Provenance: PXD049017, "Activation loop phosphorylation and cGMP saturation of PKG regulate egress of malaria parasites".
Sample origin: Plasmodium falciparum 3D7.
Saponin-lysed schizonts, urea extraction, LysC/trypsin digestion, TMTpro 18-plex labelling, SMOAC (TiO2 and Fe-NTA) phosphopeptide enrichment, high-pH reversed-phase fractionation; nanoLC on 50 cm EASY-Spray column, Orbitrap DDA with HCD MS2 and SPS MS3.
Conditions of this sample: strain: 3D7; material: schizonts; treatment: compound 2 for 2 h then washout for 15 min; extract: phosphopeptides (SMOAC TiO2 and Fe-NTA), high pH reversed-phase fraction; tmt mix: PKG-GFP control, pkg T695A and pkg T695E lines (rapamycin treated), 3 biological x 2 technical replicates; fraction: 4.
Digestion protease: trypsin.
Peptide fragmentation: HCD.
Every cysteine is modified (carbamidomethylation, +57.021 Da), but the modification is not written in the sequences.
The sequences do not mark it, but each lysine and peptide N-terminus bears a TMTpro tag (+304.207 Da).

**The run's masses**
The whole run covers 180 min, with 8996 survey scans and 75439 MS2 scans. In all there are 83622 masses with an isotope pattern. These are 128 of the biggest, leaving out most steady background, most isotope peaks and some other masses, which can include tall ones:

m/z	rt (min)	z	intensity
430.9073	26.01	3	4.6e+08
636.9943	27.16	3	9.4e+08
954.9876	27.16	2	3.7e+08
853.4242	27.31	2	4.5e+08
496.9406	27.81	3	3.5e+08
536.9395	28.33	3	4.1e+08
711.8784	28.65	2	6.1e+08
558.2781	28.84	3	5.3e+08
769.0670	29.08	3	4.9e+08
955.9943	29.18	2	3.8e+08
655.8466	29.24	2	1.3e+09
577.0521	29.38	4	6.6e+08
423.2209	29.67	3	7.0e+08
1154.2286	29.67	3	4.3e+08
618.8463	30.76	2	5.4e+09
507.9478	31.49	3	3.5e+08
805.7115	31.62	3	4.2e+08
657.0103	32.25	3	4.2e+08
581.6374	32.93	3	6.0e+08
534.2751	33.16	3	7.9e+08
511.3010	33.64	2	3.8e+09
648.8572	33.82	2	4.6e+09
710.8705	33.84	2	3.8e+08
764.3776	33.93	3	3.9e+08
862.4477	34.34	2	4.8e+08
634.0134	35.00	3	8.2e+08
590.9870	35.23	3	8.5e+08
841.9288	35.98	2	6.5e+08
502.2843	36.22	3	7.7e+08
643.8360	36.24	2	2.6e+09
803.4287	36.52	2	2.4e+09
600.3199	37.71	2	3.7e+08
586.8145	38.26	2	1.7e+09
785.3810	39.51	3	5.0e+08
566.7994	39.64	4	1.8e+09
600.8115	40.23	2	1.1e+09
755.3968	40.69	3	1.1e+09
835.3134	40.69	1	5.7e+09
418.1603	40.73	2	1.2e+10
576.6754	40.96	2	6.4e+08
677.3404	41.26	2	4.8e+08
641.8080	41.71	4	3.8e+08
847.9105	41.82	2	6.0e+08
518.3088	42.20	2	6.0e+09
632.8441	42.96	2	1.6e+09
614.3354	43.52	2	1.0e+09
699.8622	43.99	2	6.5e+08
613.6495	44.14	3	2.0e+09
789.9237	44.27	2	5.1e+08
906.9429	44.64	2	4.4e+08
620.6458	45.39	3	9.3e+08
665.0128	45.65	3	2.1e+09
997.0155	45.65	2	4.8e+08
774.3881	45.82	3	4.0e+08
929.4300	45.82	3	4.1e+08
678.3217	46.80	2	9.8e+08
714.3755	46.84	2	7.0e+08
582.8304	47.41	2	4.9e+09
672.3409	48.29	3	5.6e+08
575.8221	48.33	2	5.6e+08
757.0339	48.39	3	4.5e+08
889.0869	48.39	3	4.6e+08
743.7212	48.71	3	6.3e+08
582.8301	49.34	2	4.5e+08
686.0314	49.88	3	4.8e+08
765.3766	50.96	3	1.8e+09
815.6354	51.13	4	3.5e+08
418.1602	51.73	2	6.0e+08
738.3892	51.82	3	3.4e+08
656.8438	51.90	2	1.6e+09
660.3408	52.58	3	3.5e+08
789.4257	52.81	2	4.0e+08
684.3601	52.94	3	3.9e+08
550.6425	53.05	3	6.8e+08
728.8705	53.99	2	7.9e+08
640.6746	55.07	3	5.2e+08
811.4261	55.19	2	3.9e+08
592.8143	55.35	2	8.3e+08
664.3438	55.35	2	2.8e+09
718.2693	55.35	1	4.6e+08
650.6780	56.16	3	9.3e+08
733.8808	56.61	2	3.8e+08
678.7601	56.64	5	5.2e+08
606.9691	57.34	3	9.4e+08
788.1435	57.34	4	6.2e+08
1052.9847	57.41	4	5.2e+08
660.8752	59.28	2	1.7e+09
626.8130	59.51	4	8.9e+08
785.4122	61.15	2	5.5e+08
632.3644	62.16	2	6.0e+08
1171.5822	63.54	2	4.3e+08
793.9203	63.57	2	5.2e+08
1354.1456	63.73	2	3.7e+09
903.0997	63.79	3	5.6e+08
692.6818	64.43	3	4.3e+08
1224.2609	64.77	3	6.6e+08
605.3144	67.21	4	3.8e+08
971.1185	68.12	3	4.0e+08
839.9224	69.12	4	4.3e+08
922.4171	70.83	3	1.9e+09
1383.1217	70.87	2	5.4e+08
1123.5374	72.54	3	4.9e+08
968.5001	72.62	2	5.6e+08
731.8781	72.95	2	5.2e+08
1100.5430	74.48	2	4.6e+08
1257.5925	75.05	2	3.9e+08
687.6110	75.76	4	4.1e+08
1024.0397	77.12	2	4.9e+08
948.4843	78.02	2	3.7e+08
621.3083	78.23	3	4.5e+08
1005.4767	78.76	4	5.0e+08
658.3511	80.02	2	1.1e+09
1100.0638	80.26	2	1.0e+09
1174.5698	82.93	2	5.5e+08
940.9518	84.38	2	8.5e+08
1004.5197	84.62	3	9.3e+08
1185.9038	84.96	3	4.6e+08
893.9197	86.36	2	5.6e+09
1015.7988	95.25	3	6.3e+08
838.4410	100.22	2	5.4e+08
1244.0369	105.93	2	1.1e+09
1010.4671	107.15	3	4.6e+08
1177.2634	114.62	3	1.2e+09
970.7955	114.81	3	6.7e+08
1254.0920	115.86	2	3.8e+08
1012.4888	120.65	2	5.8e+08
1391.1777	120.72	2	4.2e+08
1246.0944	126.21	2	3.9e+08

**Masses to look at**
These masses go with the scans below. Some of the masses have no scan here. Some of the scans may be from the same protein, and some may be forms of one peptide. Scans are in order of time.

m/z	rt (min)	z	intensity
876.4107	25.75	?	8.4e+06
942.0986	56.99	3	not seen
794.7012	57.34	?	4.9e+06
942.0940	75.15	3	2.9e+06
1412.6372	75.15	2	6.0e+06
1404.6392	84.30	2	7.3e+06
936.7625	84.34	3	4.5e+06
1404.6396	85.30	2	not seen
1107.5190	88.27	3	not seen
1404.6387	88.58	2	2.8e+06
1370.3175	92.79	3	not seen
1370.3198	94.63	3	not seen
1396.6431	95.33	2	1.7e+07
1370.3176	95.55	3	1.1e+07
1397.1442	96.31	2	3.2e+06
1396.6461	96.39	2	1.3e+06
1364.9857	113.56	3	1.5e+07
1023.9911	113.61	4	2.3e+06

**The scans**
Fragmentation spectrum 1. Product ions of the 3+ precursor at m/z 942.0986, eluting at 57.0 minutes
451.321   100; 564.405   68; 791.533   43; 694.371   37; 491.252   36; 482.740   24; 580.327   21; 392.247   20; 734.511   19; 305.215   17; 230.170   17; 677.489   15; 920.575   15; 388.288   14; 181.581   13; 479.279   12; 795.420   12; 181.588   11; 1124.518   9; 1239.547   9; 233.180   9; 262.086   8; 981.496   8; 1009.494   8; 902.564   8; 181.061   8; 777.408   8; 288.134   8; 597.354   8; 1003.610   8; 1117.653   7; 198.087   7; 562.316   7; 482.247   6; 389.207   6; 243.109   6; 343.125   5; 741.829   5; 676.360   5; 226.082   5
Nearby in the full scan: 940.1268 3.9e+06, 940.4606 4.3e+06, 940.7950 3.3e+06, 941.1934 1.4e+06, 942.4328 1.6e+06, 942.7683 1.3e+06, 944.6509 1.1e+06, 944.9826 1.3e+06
Suggested sequence: SSTNM(+15.99)S(+79.97)YDDNQNM(+15.99)EGGLLK
Certainty: 85%
Could also be: SSTNM(+15.99)SY(+79.97)DDNQNM(+15.99)EGGLLK (15%)
The fragments leave the site open.
Protein: Myosin E, putative (PF3D7_0613900, C6KSY1)
Annotated peaks (top candidate):
451.321   100 (y1); 564.405   68 (y2); 791.533   43 (y5); 694.371   37 (b4); 491.252   36 (unknown); 482.740   24 (unknown); 580.327   21 (b3); 392.247   20 (b1); 734.511   19 (y4); 305.215   17 (whole tag); 230.170   17 (unknown); 677.489   15 (y3); 920.575   15 (y6); 388.288   14 (unknown); 181.581   13 (unknown); 479.279   12 (b2); 795.420   12 (unknown); 181.588   11 (unknown); 1124.518   9 (y17-H3PO4 2+); 1239.547   9 (unknown); 233.180   9 (unknown); 262.086   8 (internal-NM(+15.99)); 981.496   8 (unknown); 1009.494   8 (unknown); 902.564   8 (y6-H2O); 181.061   8 (unknown); 777.408   8 (b5-CH4SO); 288.134   8 (unknown); 597.354   8 (unknown); 1003.610   8 (y7-CH4SO); 1117.653   7 (y8-CH4SO); 198.087   7 (unknown); 562.316   7 (b3-H2O); 482.247   6 (unknown); 389.207   6 (unknown); 243.109   6 (internal-NQ); 343.125   5 (unknown); 741.829   5 (unknown); 676.360   5 (b4-H2O); 226.082   5 (unknown)

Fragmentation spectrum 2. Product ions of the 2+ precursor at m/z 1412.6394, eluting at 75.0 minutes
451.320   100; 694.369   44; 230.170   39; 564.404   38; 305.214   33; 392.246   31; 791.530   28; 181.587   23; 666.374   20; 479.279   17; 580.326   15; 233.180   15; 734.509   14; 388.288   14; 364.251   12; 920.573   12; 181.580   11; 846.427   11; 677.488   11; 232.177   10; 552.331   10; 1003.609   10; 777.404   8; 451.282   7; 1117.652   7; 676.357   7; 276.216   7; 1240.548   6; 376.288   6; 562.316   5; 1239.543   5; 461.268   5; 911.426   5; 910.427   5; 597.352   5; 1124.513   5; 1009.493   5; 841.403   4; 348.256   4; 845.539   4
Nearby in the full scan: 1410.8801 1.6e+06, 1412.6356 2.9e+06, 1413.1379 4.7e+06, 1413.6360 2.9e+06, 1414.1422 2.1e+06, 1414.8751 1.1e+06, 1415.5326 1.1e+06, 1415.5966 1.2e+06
Same neutral mass as scan 1, at another charge, but 18 min later. Shared peaks include that scan's b3, b4, y1, y2, y3, y4, y5 and y6.
Suggested sequence: SSTNM(+15.99)S(+79.97)YDDNQNM(+15.99)EGGLLK
Certainty: 95%
Protein: Myosin E, putative (PF3D7_0613900, C6KSY1)
Annotated peaks:
451.320   100 (y1); 694.369   44 (b4); 230.170   39 (unknown); 564.404   38 (y2); 305.214   33 (whole tag); 392.246   31 (b1); 791.530   28 (y5); 181.587   23 (unknown); 666.374   20 (a4); 479.279   17 (b2); 580.326   15 (b3); 233.180   15 (unknown); 734.509   14 (y4); 388.288   14 (unknown); 364.251   12 (a1); 920.573   12 (y6); 181.580   11 (unknown); 846.427   11 (unknown); 677.488   11 (y3); 232.177   10 (unknown); 552.331   10 (a3); 1003.609   10 (y7-CH4SO); 777.404   8 (b5-CH4SO); 451.282   7 (a2); 1117.652   7 (y8-CH4SO); 676.357   7 (b4-H2O); 276.216   7 (unknown); 1240.548   6 (unknown); 376.288   6 (unknown); 562.316   5 (b3-H2O); 1239.543   5 (unknown); 461.268   5 (b2-H2O); 911.426   5 (b6-H3PO4 isotope); 910.427   5 (b6-H3PO4); 597.352   5 (unknown); 1124.513   5 (y17-H3PO4 2+); 1009.493   5 (unknown); 841.403   4 (b5); 348.256   4 (unknown); 845.539   4 (unknown)

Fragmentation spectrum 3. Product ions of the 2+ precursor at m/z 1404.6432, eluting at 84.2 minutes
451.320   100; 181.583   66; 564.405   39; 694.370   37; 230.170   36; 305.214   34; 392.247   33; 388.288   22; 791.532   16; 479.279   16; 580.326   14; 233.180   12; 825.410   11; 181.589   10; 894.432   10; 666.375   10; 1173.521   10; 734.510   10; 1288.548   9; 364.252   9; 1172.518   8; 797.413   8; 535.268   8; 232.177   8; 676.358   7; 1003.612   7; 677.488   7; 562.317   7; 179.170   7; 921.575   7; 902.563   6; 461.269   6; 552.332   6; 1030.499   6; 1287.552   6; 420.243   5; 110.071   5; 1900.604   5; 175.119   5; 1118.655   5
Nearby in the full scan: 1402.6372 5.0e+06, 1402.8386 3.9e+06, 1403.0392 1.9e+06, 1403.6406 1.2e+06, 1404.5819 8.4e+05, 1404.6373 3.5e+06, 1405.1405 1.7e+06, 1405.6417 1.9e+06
Compared with scan 2, the neutral mass is about 15.99 Da lighter. Shared peaks include scan 2's b2, b3, b4, y1, y2, y3, y4 and y5. Moved by the same mass: that scan's b5 to 825.410.
Suggested sequence: SSTNMS(+79.97)YDDNQNM(+15.99)EGGLLK
Certainty: 99%
Protein: Myosin E, putative (PF3D7_0613900, C6KSY1)
Annotated peaks:
451.320   100 (y1); 181.583   66 (unknown); 564.405   39 (y2); 694.370   37 (b4); 230.170   36 (unknown); 305.214   34 (whole tag); 392.247   33 (b1); 388.288   22 (unknown); 791.532   16 (y5); 479.279   16 (b2); 580.326   14 (b3); 233.180   12 (unknown); 825.410   11 (b5); 181.589   10 (unknown); 894.432   10 (b6-H3PO4); 666.375   10 (a4); 1173.521   10 (b8-H3PO4 isotope); 734.510   10 (y4); 1288.548   9 (unknown); 364.252   9 (a1); 1172.518   8 (b8-H3PO4); 797.413   8 (a5); 535.268   8 (unknown); 232.177   8 (unknown); 676.358   7 (b4-H2O); 1003.612   7 (y7-CH4SO); 677.488   7 (y3); 562.317   7 (b3-H2O); 179.170   7 (unknown); 921.575   7 (unknown); 902.563   6 (y6-H2O); 461.269   6 (b2-H2O); 552.332   6 (a3); 1030.499   6 (unknown); 1287.552   6 (b9-H3PO4); 420.243   5 (unknown); 110.071   5 (unknown); 1900.604   5 (unknown); 175.119   5 (unknown); 1118.655   5 (unknown)

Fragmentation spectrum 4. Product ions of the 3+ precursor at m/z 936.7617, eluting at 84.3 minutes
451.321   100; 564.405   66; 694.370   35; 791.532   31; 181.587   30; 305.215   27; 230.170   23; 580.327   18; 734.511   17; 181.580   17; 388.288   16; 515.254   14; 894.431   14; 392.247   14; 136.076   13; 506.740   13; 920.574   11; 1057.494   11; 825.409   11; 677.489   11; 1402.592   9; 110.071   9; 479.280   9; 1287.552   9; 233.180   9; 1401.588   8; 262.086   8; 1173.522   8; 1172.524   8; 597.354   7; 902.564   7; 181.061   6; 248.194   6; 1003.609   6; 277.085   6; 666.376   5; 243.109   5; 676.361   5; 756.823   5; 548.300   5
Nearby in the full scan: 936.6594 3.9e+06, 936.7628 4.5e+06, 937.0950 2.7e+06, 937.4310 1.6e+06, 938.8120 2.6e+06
Same neutral mass as scan 3, in a different charge state and at about the same time. Shared peaks include that scan's b3, b4, b5, y1, y2, y3, y4 and y5.
Suggested sequence: SSTNMS(+79.97)YDDNQNM(+15.99)EGGLLK
Certainty: 99%
Protein: Myosin E, putative (PF3D7_0613900, C6KSY1)
Annotated peaks:
451.321   100 (y1); 564.405   66 (y2); 694.370   35 (b4); 791.532   31 (y5); 181.587   30 (unknown); 305.215   27 (whole tag); 230.170   23 (unknown); 580.327   18 (b3); 734.511   17 (y4); 181.580   17 (unknown); 388.288   16 (unknown); 515.254   14 (unknown); 894.431   14 (b6-H3PO4); 392.247   14 (b1); 136.076   13 (Imm-Y); 506.740   13 (unknown); 920.574   11 (y6); 1057.494   11 (b7-H3PO4); 825.409   11 (b5); 677.489   11 (y3); 1402.592   9 (b10-H3PO4 isotope); 110.071   9 (unknown); 479.280   9 (b2); 1287.552   9 (b9-H3PO4); 233.180   9 (unknown); 1401.588   8 (b10-H3PO4); 262.086   8 (internal-NM(+15.99)); 1173.522   8 (b8-H3PO4 isotope); 1172.524   8 (b8-H3PO4); 597.354   7 (unknown); 902.564   7 (y6-H2O); 181.061   6 (unknown); 248.194   6 (unknown); 1003.609   6 (y7-CH4SO); 277.085   6 (internal-M(+15.99)E); 666.376   5 (a4); 243.109   5 (internal-NQ); 676.361   5 (b4-H2O); 756.823   5 (unknown); 548.300   5 (unknown)

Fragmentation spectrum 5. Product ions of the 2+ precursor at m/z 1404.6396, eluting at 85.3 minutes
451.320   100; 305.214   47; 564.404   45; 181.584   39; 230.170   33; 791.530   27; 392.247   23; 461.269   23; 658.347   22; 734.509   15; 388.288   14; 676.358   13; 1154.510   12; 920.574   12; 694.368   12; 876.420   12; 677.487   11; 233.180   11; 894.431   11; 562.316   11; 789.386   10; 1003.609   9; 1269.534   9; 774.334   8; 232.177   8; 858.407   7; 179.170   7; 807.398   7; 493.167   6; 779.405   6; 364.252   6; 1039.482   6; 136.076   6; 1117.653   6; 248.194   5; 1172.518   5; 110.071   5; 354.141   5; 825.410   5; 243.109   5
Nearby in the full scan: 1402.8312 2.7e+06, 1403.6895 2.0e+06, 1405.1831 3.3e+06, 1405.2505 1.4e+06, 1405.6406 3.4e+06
The same neutral mass as scan 4, in a different charge state. Shared peaks include that scan's b4, b5, y1, y2, y3, y4, y5 and y6.
Suggested sequence: SSTNMS(+79.97)YDDNQNM(+15.99)EGGLLK
Certainty: 65%
Could also be: SS(+79.97)TNMSYDDNQNM(+15.99)EGGLLK (25%); SST(+79.97)NMSYDDNQNM(+15.99)EGGLLK (5%)
The fragments leave the site open.
Protein: Myosin E, putative (PF3D7_0613900, C6KSY1)
Annotated peaks (top candidate):
451.320   100 (y1); 305.214   47 (whole tag); 564.404   45 (y2); 181.584   39 (unknown); 230.170   33 (unknown); 791.530   27 (y5); 392.247   23 (b1); 461.269   23 (b2-H2O); 658.347   22 (unknown); 734.509   15 (y4); 388.288   14 (unknown); 676.358   13 (b4-H2O); 1154.510   12 (unknown); 920.574   12 (y6); 694.368   12 (b4); 876.420   12 (unknown); 677.487   11 (y3); 233.180   11 (unknown); 894.431   11 (b6-H3PO4); 562.316   11 (b3-H2O); 789.386   10 (unknown); 1003.609   9 (y7-CH4SO); 1269.534   9 (unknown); 774.334   8 (unknown); 232.177   8 (unknown); 858.407   7 (unknown); 179.170   7 (unknown); 807.398   7 (b5-H2O); 493.167   6 (unknown); 779.405   6 (unknown); 364.252   6 (a1); 1039.482   6 (unknown); 136.076   6 (Imm-Y); 1117.653   6 (y8-CH4SO); 248.194   5 (unknown); 1172.518   5 (b8-H3PO4); 110.071   5 (unknown); 354.141   5 (unknown); 825.410   5 (b5); 243.109   5 (internal-NQ)

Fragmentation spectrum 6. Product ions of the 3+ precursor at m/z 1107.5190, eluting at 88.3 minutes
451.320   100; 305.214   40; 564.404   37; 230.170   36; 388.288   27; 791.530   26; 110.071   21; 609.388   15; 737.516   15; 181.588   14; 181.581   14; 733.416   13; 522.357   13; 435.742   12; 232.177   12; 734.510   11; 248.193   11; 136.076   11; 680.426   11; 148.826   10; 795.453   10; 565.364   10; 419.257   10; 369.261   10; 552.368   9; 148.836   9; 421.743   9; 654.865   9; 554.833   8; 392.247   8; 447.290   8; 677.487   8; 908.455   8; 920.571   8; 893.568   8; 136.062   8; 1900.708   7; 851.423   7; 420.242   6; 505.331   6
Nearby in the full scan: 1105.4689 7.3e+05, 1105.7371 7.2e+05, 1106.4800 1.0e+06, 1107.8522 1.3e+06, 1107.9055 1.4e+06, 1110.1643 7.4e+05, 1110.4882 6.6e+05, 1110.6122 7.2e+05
Suggested sequence: KSS(+79.97)TNM(+15.99)S(+79.97)YDDNQNMEGGLLK
Certainty: 40%
Could also be: KSS(+79.97)TNM(+15.99)SY(+79.97)DDNQNMEGGLLK (20%); KS(+79.97)STNM(+15.99)S(+79.97)YDDNQNMEGGLLK (15%); KS(+79.97)STNM(+15.99)SY(+79.97)DDNQNMEGGLLK (5%)
The fragments leave the site open.
Protein: Myosin E, putative (PF3D7_0613900, C6KSY1)
Annotated peaks (top candidate):
451.320   100 (y1); 305.214   40 (whole tag); 564.404   37 (y2); 230.170   36 (unknown); 388.288   27 (unknown); 791.530   26 (y5); 110.071   21 (unknown); 609.388   15 (unknown); 737.516   15 (b1); 181.588   14 (unknown); 181.581   14 (unknown); 733.416   13 (unknown); 522.357   13 (unknown); 435.742   12 (unknown); 232.177   12 (unknown); 734.510   11 (y4); 248.193   11 (unknown); 136.076   11 (Imm-Y); 680.426   11 (unknown); 148.826   10 (unknown); 795.453   10 (unknown); 565.364   10 (unknown); 419.257   10 (unknown); 369.261   10 (b1 2+); 552.368   9 (unknown); 148.836   9 (unknown); 421.743   9 (unknown); 654.865   9 (unknown); 554.833   8 (b5-H3PO4 2+); 392.247   8 (unknown); 447.290   8 (b3-H3PO4 2+); 677.487   8 (y3); 908.455   8 (unknown); 920.571   8 (y6); 893.568   8 (b3-H3PO4); 136.062   8 (unknown); 1900.708   7 (unknown); 851.423   7 (unknown); 420.242   6 (unknown); 505.331   6 (unknown)

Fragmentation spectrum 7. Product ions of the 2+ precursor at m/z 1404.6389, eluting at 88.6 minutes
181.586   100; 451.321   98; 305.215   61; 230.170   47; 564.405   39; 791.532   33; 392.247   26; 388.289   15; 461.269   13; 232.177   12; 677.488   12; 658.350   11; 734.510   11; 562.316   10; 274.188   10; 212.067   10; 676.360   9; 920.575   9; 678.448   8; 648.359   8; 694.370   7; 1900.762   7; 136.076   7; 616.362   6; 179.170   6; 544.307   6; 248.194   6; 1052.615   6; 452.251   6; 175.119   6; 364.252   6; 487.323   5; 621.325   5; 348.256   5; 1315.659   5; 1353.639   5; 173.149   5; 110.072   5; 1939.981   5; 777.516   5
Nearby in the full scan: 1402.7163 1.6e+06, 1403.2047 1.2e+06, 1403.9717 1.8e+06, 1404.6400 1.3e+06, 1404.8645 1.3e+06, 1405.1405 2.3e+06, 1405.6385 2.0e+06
Suggested sequence: SSTNM(+15.99)S(+79.97)YDDNQNMEGGLLK
Certainty: 40%
Could also be: SSTNMS(+79.97)YDDNQNM(+15.99)EGGLLK (30%); SS(+79.97)TNM(+15.99)SYDDNQNMEGGLLK (10%); SSTNM(+15.99)SY(+79.97)DDNQNMEGGLLK (5%)
The fragments leave the site open.
Protein: Myosin E, putative (PF3D7_0613900, C6KSY1)
Annotated peaks (top candidate):
181.586   100 (unknown); 451.321   98 (y1); 305.215   61 (whole tag); 230.170   47 (unknown); 564.405   39 (y2); 791.532   33 (y5); 392.247   26 (b1); 388.289   15 (unknown); 461.269   13 (b2-H2O); 232.177   12 (unknown); 677.488   12 (y3); 658.350   11 (unknown); 734.510   11 (y4); 562.316   10 (b3-H2O); 274.188   10 (unknown); 212.067   10 (unknown); 676.360   9 (b4-H2O); 920.575   9 (y6); 678.448   8 (unknown); 648.359   8 (unknown); 694.370   7 (b4); 1900.762   7 (unknown); 136.076   7 (Imm-Y); 616.362   6 (unknown); 179.170   6 (unknown); 544.307   6 (unknown); 248.194   6 (unknown); 1052.615   6 (unknown); 452.251   6 (unknown); 175.119   6 (unknown); 364.252   6 (a1); 487.323   5 (unknown); 621.325   5 (unknown); 348.256   5 (unknown); 1315.659   5 (unknown); 1353.639   5 (unknown); 173.149   5 (unknown); 110.072   5 (unknown); 1939.981   5 (unknown); 777.516   5 (unknown)

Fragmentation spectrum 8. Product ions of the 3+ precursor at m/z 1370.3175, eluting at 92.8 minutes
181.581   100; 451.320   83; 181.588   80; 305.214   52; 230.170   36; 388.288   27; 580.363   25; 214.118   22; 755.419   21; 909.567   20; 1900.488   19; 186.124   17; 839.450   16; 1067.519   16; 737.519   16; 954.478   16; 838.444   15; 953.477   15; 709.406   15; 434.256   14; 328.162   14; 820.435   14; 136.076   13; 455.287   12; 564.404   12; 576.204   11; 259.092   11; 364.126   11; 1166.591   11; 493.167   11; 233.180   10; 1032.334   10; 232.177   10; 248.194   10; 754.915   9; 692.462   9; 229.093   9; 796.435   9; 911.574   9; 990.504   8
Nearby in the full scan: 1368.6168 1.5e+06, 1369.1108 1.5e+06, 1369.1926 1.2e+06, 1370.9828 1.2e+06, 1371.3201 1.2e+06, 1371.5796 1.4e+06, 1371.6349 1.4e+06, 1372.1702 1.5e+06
Suggested sequence: KGDNTSLS(+79.97)DM(+15.99)EEEYVNVNVNVNDEEEK
Certainty: 35%
Could also be: KGDNTS(+79.97)LSDM(+15.99)EEEYVNVNVNVNDEEEK (35%); KGDNT(+79.97)SLSDM(+15.99)EEEYVNVNVNVNDEEEK (15%)
The fragments leave the site open.
Protein: Myosin E, putative (PF3D7_0613900, C6KSY1)
Annotated peaks (top candidate):
181.581   100 (unknown); 451.320   83 (y1); 181.588   80 (unknown); 305.214   52 (whole tag); 230.170   36 (unknown); 388.288   27 (unknown); 580.363   25 (y2); 214.118   22 (unknown); 755.419   21 (unknown); 909.567   20 (b3); 1900.488   19 (unknown); 186.124   17 (unknown); 839.450   16 (unknown); 1067.519   16 (y6); 737.519   16 (b1); 954.478   16 (y5 isotope); 838.444   15 (y4); 953.477   15 (y5); 709.406   15 (y3); 434.256   14 (unknown); 328.162   14 (internal-NVN); 820.435   14 (y4-H2O); 136.076   13 (Imm-Y); 455.287   12 (b3 2+); 564.404   12 (unknown); 576.204   11 (unknown); 259.092   11 (unknown); 364.126   11 (unknown); 1166.591   11 (y7); 493.167   11 (unknown); 233.180   10 (unknown); 1032.334   10 (unknown); 232.177   10 (unknown); 248.194   10 (unknown); 754.915   9 (b9-H3PO4 2+); 692.462   9 (unknown); 229.093   9 (unknown); 796.435   9 (unknown); 911.574   9 (unknown); 990.504   8 (unknown)

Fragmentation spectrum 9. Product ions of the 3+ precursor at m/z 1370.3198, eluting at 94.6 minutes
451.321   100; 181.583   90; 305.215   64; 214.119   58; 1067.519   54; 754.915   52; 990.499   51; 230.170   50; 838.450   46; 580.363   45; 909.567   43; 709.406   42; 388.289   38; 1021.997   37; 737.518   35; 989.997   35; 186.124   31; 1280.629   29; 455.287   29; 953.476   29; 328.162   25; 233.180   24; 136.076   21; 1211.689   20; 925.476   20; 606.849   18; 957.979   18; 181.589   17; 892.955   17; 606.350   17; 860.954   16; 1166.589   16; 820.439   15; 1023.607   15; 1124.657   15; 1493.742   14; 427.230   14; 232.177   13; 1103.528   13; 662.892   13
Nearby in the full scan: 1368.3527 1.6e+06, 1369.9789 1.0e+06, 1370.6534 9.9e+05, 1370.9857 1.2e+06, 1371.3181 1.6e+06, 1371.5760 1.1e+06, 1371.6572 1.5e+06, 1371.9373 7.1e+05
Suggested sequence: KGDNTSLS(+79.97)DM(+15.99)EEEYVNVNVNVNDEEEK
Certainty: 99%
Protein: Myosin E, putative (PF3D7_0613900, C6KSY1)
Annotated peaks:
451.321   100 (y1); 181.583   90 (unknown); 305.215   64 (whole tag); 214.119   58 (internal-VN); 1067.519   54 (y6); 754.915   52 (b9-H3PO4 2+); 990.499   51 (unknown); 230.170   50 (unknown); 838.450   46 (y4); 580.363   45 (y2); 909.567   43 (b3); 709.406   42 (y3); 388.289   38 (unknown); 1021.997   37 (b13-H3PO4 2+); 737.518   35 (b1); 989.997   35 (unknown); 186.124   31 (internal-VN-CO); 1280.629   29 (y8); 455.287   29 (b3 2+); 953.476   29 (y5); 328.162   25 (internal-NVN); 233.180   24 (unknown); 136.076   21 (Imm-Y); 1211.689   20 (b6); 925.476   20 (unknown); 606.849   18 (b6 2+ isotope); 957.979   18 (unknown); 181.589   17 (unknown); 892.955   17 (b11-H3PO4 2+); 606.350   17 (b6 2+); 860.954   16 (unknown); 1166.589   16 (y7); 820.439   15 (y4-H2O); 1023.607   15 (b4); 1124.657   15 (b5); 1493.742   14 (y10); 427.230   14 (internal-VNVN); 232.177   13 (unknown); 1103.528   13 (b14-H3PO4 2+); 662.892   13 (b7 2+)

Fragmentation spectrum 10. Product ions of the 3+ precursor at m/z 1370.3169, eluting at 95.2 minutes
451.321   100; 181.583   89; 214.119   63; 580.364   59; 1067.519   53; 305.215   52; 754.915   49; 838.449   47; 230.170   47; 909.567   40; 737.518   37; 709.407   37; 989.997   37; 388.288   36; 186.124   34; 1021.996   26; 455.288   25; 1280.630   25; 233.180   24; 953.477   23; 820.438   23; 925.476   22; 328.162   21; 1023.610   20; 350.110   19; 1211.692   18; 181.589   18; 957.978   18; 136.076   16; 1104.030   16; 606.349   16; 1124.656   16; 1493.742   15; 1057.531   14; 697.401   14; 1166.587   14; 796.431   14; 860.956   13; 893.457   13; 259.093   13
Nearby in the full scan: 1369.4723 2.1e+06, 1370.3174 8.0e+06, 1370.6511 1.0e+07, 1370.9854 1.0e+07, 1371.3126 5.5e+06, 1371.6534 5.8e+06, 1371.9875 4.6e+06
The same precursor as scan 9. Shared peaks include scan 9's y2, y3, y4, y5, y6, y7, y8 and y10.
Suggested sequence: KGDNTSLS(+79.97)DM(+15.99)EEEYVNVNVNVNDEEEK
Certainty: 99%
Protein: Myosin E, putative (PF3D7_0613900, C6KSY1)
Annotated peaks:
451.321   100 (y1); 181.583   89 (unknown); 214.119   63 (internal-VN); 580.364   59 (y2); 1067.519   53 (y6); 305.215   52 (whole tag); 754.915   49 (b9-H3PO4 2+); 838.449   47 (y4); 230.170   47 (unknown); 909.567   40 (b3); 737.518   37 (b1); 709.407   37 (y3); 989.997   37 (unknown); 388.288   36 (unknown); 186.124   34 (internal-VN-CO); 1021.996   26 (b13-H3PO4 2+); 455.288   25 (b3 2+); 1280.630   25 (y8); 233.180   24 (unknown); 953.477   23 (y5); 820.438   23 (y4-H2O); 925.476   22 (unknown); 328.162   21 (internal-NVN); 1023.610   20 (b4); 350.110   19 (unknown); 1211.692   18 (b6); 181.589   18 (unknown); 957.978   18 (unknown); 136.076   16 (Imm-Y); 1104.030   16 (unknown); 606.349   16 (b6 2+); 1124.656   16 (b5); 1493.742   15 (y10); 1057.531   14 (unknown); 697.401   14 (b8-H3PO4 2+); 1166.587   14 (y7); 796.431   14 (unknown); 860.956   13 (unknown); 893.457   13 (unknown); 259.093   13 (internal-EE)

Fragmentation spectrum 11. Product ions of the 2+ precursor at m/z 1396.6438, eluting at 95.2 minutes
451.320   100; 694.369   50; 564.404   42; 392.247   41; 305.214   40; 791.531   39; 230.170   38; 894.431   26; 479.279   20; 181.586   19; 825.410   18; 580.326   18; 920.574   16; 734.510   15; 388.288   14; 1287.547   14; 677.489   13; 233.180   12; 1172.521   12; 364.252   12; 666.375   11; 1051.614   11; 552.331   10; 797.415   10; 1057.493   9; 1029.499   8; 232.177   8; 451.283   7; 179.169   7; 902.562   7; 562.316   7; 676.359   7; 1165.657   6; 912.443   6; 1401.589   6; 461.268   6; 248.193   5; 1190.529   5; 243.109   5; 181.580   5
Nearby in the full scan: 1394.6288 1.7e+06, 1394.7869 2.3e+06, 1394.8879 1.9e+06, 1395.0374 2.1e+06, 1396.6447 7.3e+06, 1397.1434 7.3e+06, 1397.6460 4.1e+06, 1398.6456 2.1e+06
Relative to scan 4, this peptide measures about 15.99 Da lighter. Recurring here: scan 4's b4, b5, y1, y2, y3, y4, y5 and y6.
Suggested sequence: SSTNMS(+79.97)YDDNQNMEGGLLK
Certainty: 99%
Protein: Myosin E, putative (PF3D7_0613900, C6KSY1)
Annotated peaks:
451.320   100 (y1); 694.369   50 (b4); 564.404   42 (y2); 392.247   41 (b1); 305.214   40 (whole tag); 791.531   39 (y5); 230.170   38 (unknown); 894.431   26 (b6-H3PO4); 479.279   20 (b2); 181.586   19 (unknown); 825.410   18 (b5); 580.326   18 (b3); 920.574   16 (y6); 734.510   15 (y4); 388.288   14 (unknown); 1287.547   14 (b9-H3PO4); 677.489   13 (y3); 233.180   12 (unknown); 1172.521   12 (b8-H3PO4); 364.252   12 (a1); 666.375   11 (a4); 1051.614   11 (y7); 552.331   10 (a3); 797.415   10 (a5); 1057.493   9 (b7-H3PO4); 1029.499   8 (unknown); 232.177   8 (unknown); 451.283   7 (a2); 179.169   7 (unknown); 902.562   7 (y6-H2O); 562.316   7 (b3-H2O); 676.359   7 (b4-H2O); 1165.657   6 (y8); 912.443   6 (unknown); 1401.589   6 (b10-H3PO4); 461.268   6 (b2-H2O); 248.193   5 (unknown); 1190.529   5 (unknown); 243.109   5 (internal-NQ); 181.580   5 (unknown)

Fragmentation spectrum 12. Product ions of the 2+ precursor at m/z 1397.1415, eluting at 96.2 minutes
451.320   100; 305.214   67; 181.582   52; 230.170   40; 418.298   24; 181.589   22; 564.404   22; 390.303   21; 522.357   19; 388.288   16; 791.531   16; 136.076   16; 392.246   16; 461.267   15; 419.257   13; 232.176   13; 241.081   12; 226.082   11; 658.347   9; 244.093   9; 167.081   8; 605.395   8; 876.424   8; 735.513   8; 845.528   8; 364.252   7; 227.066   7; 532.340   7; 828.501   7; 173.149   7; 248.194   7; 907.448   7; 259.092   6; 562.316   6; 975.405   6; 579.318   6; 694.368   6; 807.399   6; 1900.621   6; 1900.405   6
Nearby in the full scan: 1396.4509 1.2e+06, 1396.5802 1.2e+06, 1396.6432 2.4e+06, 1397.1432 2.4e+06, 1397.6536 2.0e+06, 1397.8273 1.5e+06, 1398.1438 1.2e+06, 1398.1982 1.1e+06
Suggested sequence: SSTNMS(+79.97)YDDNQNMEGGLLK at M+1
Certainty: 40%
Could also be: SS(+79.97)TNMSYDDNQNMEGGLLK at M+1 (35%); SSTNMSY(+79.97)DDNQNMEGGLLK at M+1 (5%); SST(+79.97)NMSYDDNQNMEGGLLK at M+1 (5%)
The fragments leave the site open.
Protein: Myosin E, putative (PF3D7_0613900, C6KSY1)
Annotated peaks (top candidate):
451.320   100 (y1); 305.214   67 (whole tag); 181.582   52 (unknown); 230.170   40 (unknown); 418.298   24 (unknown); 181.589   22 (unknown); 564.404   22 (y2); 390.303   21 (unknown); 522.357   19 (unknown); 388.288   16 (unknown); 791.531   16 (y5); 136.076   16 (Imm-Y); 392.246   16 (b1); 461.267   15 (b2-H2O); 419.257   13 (unknown); 232.176   13 (unknown); 241.081   12 (unknown); 226.082   11 (internal-EGG-H2O); 658.347   9 (unknown); 244.093   9 (internal-EGG); 167.081   8 (unknown); 605.395   8 (unknown); 876.424   8 (unknown); 735.513   8 (unknown); 845.528   8 (unknown); 364.252   7 (a1); 227.066   7 (unknown); 532.340   7 (unknown); 828.501   7 (unknown); 173.149   7 (unknown); 248.194   7 (unknown); 907.448   7 (unknown); 259.092   6 (unknown); 562.316   6 (b3-H2O); 975.405   6 (unknown); 579.318   6 (unknown); 694.368   6 (b4); 807.399   6 (b5-H2O); 1900.621   6 (unknown); 1900.405   6 (unknown)

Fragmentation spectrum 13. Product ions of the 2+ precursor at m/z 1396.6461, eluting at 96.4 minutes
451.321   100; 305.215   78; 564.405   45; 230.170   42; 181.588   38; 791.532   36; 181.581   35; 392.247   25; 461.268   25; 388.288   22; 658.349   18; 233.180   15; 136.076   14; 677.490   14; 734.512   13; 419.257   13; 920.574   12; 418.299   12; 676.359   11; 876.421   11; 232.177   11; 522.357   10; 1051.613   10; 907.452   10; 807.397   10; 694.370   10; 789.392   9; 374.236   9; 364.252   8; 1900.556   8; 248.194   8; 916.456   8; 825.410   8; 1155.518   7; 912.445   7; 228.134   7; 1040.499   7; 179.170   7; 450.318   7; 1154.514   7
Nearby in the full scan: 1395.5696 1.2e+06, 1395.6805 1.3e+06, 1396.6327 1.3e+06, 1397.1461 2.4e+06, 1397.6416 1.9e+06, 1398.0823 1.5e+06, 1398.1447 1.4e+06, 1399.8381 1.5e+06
Same precursor as scan 11. Shared peaks include that scan's b5, y1, y2, y3, y4, y5, y6 and y7.
Suggested sequence: SSTNMS(+79.97)YDDNQNMEGGLLK
Certainty: 55%
Could also be: SSTNMSY(+79.97)DDNQNMEGGLLK (40%)
The fragments leave the site open.
Protein: Myosin E, putative (PF3D7_0613900, C6KSY1)
Annotated peaks (top candidate):
451.321   100 (y1); 305.215   78 (whole tag); 564.405   45 (y2); 230.170   42 (unknown); 181.588   38 (unknown); 791.532   36 (y5); 181.581   35 (unknown); 392.247   25 (b1); 461.268   25 (b2-H2O); 388.288   22 (unknown); 658.349   18 (unknown); 233.180   15 (unknown); 136.076   14 (Imm-Y); 677.490   14 (y3); 734.512   13 (y4); 419.257   13 (unknown); 920.574   12 (y6); 418.299   12 (unknown); 676.359   11 (b4-H2O); 876.421   11 (unknown); 232.177   11 (unknown); 522.357   10 (unknown); 1051.613   10 (y7); 907.452   10 (unknown); 807.397   10 (b5-H2O); 694.370   10 (b4); 789.392   9 (unknown); 374.236   9 (unknown); 364.252   8 (a1); 1900.556   8 (unknown); 248.194   8 (unknown); 916.456   8 (unknown); 825.410   8 (b5); 1155.518   7 (unknown); 912.445   7 (unknown); 228.134   7 (internal-GGL); 1040.499   7 (unknown); 179.170   7 (unknown); 450.318   7 (unknown); 1154.514   7 (unknown)

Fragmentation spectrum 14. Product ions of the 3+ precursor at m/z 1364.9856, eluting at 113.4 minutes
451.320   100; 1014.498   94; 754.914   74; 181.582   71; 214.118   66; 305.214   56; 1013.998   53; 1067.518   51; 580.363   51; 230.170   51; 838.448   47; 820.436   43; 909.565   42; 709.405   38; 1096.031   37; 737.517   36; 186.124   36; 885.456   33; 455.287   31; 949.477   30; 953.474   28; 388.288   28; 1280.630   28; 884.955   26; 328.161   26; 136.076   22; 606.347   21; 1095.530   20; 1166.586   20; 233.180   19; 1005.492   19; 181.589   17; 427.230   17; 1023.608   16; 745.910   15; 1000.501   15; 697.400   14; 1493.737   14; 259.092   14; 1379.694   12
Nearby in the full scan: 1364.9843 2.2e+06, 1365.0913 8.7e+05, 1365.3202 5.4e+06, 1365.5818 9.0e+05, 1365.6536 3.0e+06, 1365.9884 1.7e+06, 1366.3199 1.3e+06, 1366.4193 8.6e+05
Compared with scan 10, the neutral mass is about 15.99 Da lighter. Recurring here: scan 10's y2, y3, y4, y5, y6, y7, y8 and y10.
Suggested sequence: KGDNTSLS(+79.97)DMEEEYVNVNVNVNDEEEK
Certainty: 90%
Could also be: KGDNTS(+79.97)LSDMEEEYVNVNVNVNDEEEK (5%)
The fragments leave the site open.
Protein: Myosin E, putative (PF3D7_0613900, C6KSY1)
Annotated peaks (top candidate):
451.320   100 (y1); 1014.498   94 (b13-H3PO4 2+ isotope); 754.914   74 (b9-H3PO4 2+); 181.582   71 (unknown); 214.118   66 (internal-VN); 305.214   56 (whole tag); 1013.998   53 (b13-H3PO4 2+); 1067.518   51 (y6); 580.363   51 (y2); 230.170   51 (unknown); 838.448   47 (y4); 820.436   43 (y4-H2O); 909.565   42 (b3); 709.405   38 (y3); 1096.031   37 (b14-H3PO4 2+ isotope); 737.517   36 (b1); 186.124   36 (internal-VN-CO); 885.456   33 (b11-H3PO4 2+ isotope); 455.287   31 (b3 2+); 949.477   30 (b12-H3PO4 2+); 953.474   28 (y5); 388.288   28 (unknown); 1280.630   28 (y8); 884.955   26 (b11-H3PO4 2+); 328.161   26 (internal-NVN); 136.076   22 (Imm-Y); 606.347   21 (b6 2+); 1095.530   20 (b14-H3PO4 2+); 1166.586   20 (y7); 233.180   19 (unknown); 1005.492   19 (unknown); 181.589   17 (unknown); 427.230   17 (internal-VNVN); 1023.608   16 (b4); 745.910   15 (unknown); 1000.501   15 (unknown); 697.400   14 (b8-H3PO4 2+); 1493.737   14 (y10); 259.092   14 (internal-EE); 1379.694   12 (y9)

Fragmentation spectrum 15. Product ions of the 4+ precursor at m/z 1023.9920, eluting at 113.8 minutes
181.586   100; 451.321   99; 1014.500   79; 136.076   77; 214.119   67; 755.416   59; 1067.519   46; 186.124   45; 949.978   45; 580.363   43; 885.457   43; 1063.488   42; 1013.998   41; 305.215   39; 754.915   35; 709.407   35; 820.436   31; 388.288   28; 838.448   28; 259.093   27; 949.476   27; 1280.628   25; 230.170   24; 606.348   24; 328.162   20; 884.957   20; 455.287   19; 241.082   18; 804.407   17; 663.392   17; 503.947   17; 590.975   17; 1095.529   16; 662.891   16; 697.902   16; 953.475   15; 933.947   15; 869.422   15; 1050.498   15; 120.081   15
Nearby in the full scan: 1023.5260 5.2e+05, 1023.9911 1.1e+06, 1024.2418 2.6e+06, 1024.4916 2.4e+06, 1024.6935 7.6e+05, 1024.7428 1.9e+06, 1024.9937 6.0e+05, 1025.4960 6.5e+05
The same neutral mass as scan 14, in a different charge state and at about the same time. The peaks in common include scan 14's b6 2+, y1, y2, y3, y4, y5, y6 and y8.
Suggested sequence: KGDNTSLS(+79.97)DMEEEYVNVNVNVNDEEEK
Certainty: 95%
Protein: Myosin E, putative (PF3D7_0613900, C6KSY1)
Annotated peaks:
181.586   100 (unknown); 451.321   99 (y1); 1014.500   79 (b13-H3PO4 2+ isotope); 136.076   77 (Imm-Y); 214.119   67 (internal-VN); 755.416   59 (b9-H3PO4 2+ isotope); 1067.519   46 (y6); 186.124   45 (internal-VN-CO); 949.978   45 (b12-H3PO4 2+ isotope); 580.363   43 (y2); 885.457   43 (unknown); 1063.488   42 (unknown); 1013.998   41 (b13-H3PO4 2+); 305.215   39 (whole tag); 754.915   35 (b9-H3PO4 2+); 709.407   35 (y3); 820.436   31 (y4-H2O); 388.288   28 (unknown); 838.448   28 (y4); 259.093   27 (internal-EE); 949.476   27 (b12-H3PO4 2+); 1280.628   25 (y8); 230.170   24 (unknown); 606.348   24 (b6 2+); 328.162   20 (internal-NVN); 884.957   20 (b11-H3PO4 2+); 455.287   19 (b3 2+); 241.082   18 (internal-EE-H2O); 804.407   17 (unknown); 663.392   17 (b7 2+ isotope); 503.947   17 (unknown); 590.975   17 (unknown); 1095.529   16 (b14-H3PO4 2+); 662.891   16 (b7 2+); 697.902   16 (unknown); 953.475   15 (y5); 933.947   15 (b11 2+); 869.422   15 (b10 2+); 1050.498   15 (y6-NH3); 120.081   15 (unknown)

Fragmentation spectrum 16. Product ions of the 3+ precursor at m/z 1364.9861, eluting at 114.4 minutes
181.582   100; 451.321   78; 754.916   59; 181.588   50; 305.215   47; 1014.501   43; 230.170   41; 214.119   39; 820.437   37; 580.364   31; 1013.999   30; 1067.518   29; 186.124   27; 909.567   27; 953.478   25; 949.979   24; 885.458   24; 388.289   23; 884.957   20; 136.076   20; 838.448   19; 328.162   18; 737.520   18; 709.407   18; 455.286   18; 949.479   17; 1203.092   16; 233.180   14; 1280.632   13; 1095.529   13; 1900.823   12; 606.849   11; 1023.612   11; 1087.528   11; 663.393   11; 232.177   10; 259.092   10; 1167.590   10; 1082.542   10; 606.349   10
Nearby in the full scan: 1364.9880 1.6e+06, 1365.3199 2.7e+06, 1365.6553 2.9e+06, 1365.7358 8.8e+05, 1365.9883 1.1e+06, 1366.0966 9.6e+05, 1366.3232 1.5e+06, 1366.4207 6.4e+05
The same precursor as scan 14. Recurring here: that scan's b6 2+, y1, y2, y3, y4, y5, y6 and y8.
Suggested sequence: KGDNTSLS(+79.97)DMEEEYVNVNVNVNDEEEK
Certainty: 85%
Could also be: KGDNTS(+79.97)LSDMEEEYVNVNVNVNDEEEK (5%)
The fragments leave the site open.
Protein: Myosin E, putative (PF3D7_0613900, C6KSY1)
Annotated peaks (top candidate):
181.582   100 (unknown); 451.321   78 (y1); 754.916   59 (b9-H3PO4 2+); 181.588   50 (unknown); 305.215   47 (whole tag); 1014.501   43 (b13-H3PO4 2+ isotope); 230.170   41 (unknown); 214.119   39 (internal-VN); 820.437   37 (y4-H2O); 580.364   31 (y2); 1013.999   30 (b13-H3PO4 2+); 1067.518   29 (y6); 186.124   27 (internal-VN-CO); 909.567   27 (b3); 953.478   25 (y5); 949.979   24 (b12-H3PO4 2+ isotope); 885.458   24 (b11-H3PO4 2+ isotope); 388.289   23 (unknown); 884.957   20 (b11-H3PO4 2+); 136.076   20 (Imm-Y); 838.448   19 (y4); 328.162   18 (internal-NVN); 737.520   18 (b1); 709.407   18 (y3); 455.286   18 (b3 2+); 949.479   17 (b12-H3PO4 2+); 1203.092   16 (unknown); 233.180   14 (unknown); 1280.632   13 (y8); 1095.529   13 (b14-H3PO4 2+); 1900.823   12 (unknown); 606.849   11 (b6 2+ isotope); 1023.612   11 (b4); 1087.528   11 (unknown); 663.393   11 (unknown); 232.177   10 (unknown); 259.092   10 (internal-EE); 1167.590   10 (unknown); 1082.542   10 (unknown); 606.349   10 (b6 2+)

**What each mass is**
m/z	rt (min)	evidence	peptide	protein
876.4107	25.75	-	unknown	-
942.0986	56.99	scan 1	SSTNM(+15.99)S(+79.97)YDDNQNM(+15.99)EGGLLK (site uncertain)	Myosin E, putative (C6KSY1)
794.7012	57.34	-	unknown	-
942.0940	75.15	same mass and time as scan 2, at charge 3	SSTNM(+15.99)S(+79.97)YDDNQNM(+15.99)EGGLLK	Myosin E, putative (C6KSY1)
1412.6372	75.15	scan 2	SSTNM(+15.99)S(+79.97)YDDNQNM(+15.99)EGGLLK	Myosin E, putative (C6KSY1)
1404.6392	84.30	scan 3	SSTNMS(+79.97)YDDNQNM(+15.99)EGGLLK	Myosin E, putative (C6KSY1)
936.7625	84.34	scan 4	SSTNMS(+79.97)YDDNQNM(+15.99)EGGLLK	Myosin E, putative (C6KSY1)
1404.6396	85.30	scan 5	SSTNMS(+79.97)YDDNQNM(+15.99)EGGLLK (site uncertain)	Myosin E, putative (C6KSY1)
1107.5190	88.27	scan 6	KSS(+79.97)TNM(+15.99)S(+79.97)YDDNQNMEGGLLK (site uncertain)	Myosin E, putative (C6KSY1)
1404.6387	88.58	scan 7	SSTNM(+15.99)S(+79.97)YDDNQNMEGGLLK (site uncertain)	Myosin E, putative (C6KSY1)
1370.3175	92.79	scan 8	KGDNTSLS(+79.97)DM(+15.99)EEEYVNVNVNVNDEEEK (site uncertain)	Myosin E, putative (C6KSY1)
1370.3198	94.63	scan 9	KGDNTSLS(+79.97)DM(+15.99)EEEYVNVNVNVNDEEEK	Myosin E, putative (C6KSY1)
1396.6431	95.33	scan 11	SSTNMS(+79.97)YDDNQNMEGGLLK	Myosin E, putative (C6KSY1)
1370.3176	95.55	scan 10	KGDNTSLS(+79.97)DM(+15.99)EEEYVNVNVNVNDEEEK	Myosin E, putative (C6KSY1)
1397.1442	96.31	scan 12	SSTNMS(+79.97)YDDNQNMEGGLLK at M+1 (site uncertain)	Myosin E, putative (C6KSY1)
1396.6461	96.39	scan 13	SSTNMS(+79.97)YDDNQNMEGGLLK (site uncertain)	Myosin E, putative (C6KSY1)
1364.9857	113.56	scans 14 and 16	KGDNTSLS(+79.97)DMEEEYVNVNVNVNDEEEK (site uncertain)	Myosin E, putative (C6KSY1)
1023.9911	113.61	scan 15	KGDNTSLS(+79.97)DMEEEYVNVNVNVNDEEEK	Myosin E, putative (C6KSY1)

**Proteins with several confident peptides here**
- Scans 1, 2, 3, 4, 5, 6, 7, 8, 9, 10, 11, 12, 13, 14, 15 and 16: 3 peptides of Myosin E, putative (PF3D7_0613900, C6KSY1). These scans cover residues 1007-1026 and 1031-1057 of its 2153 residues.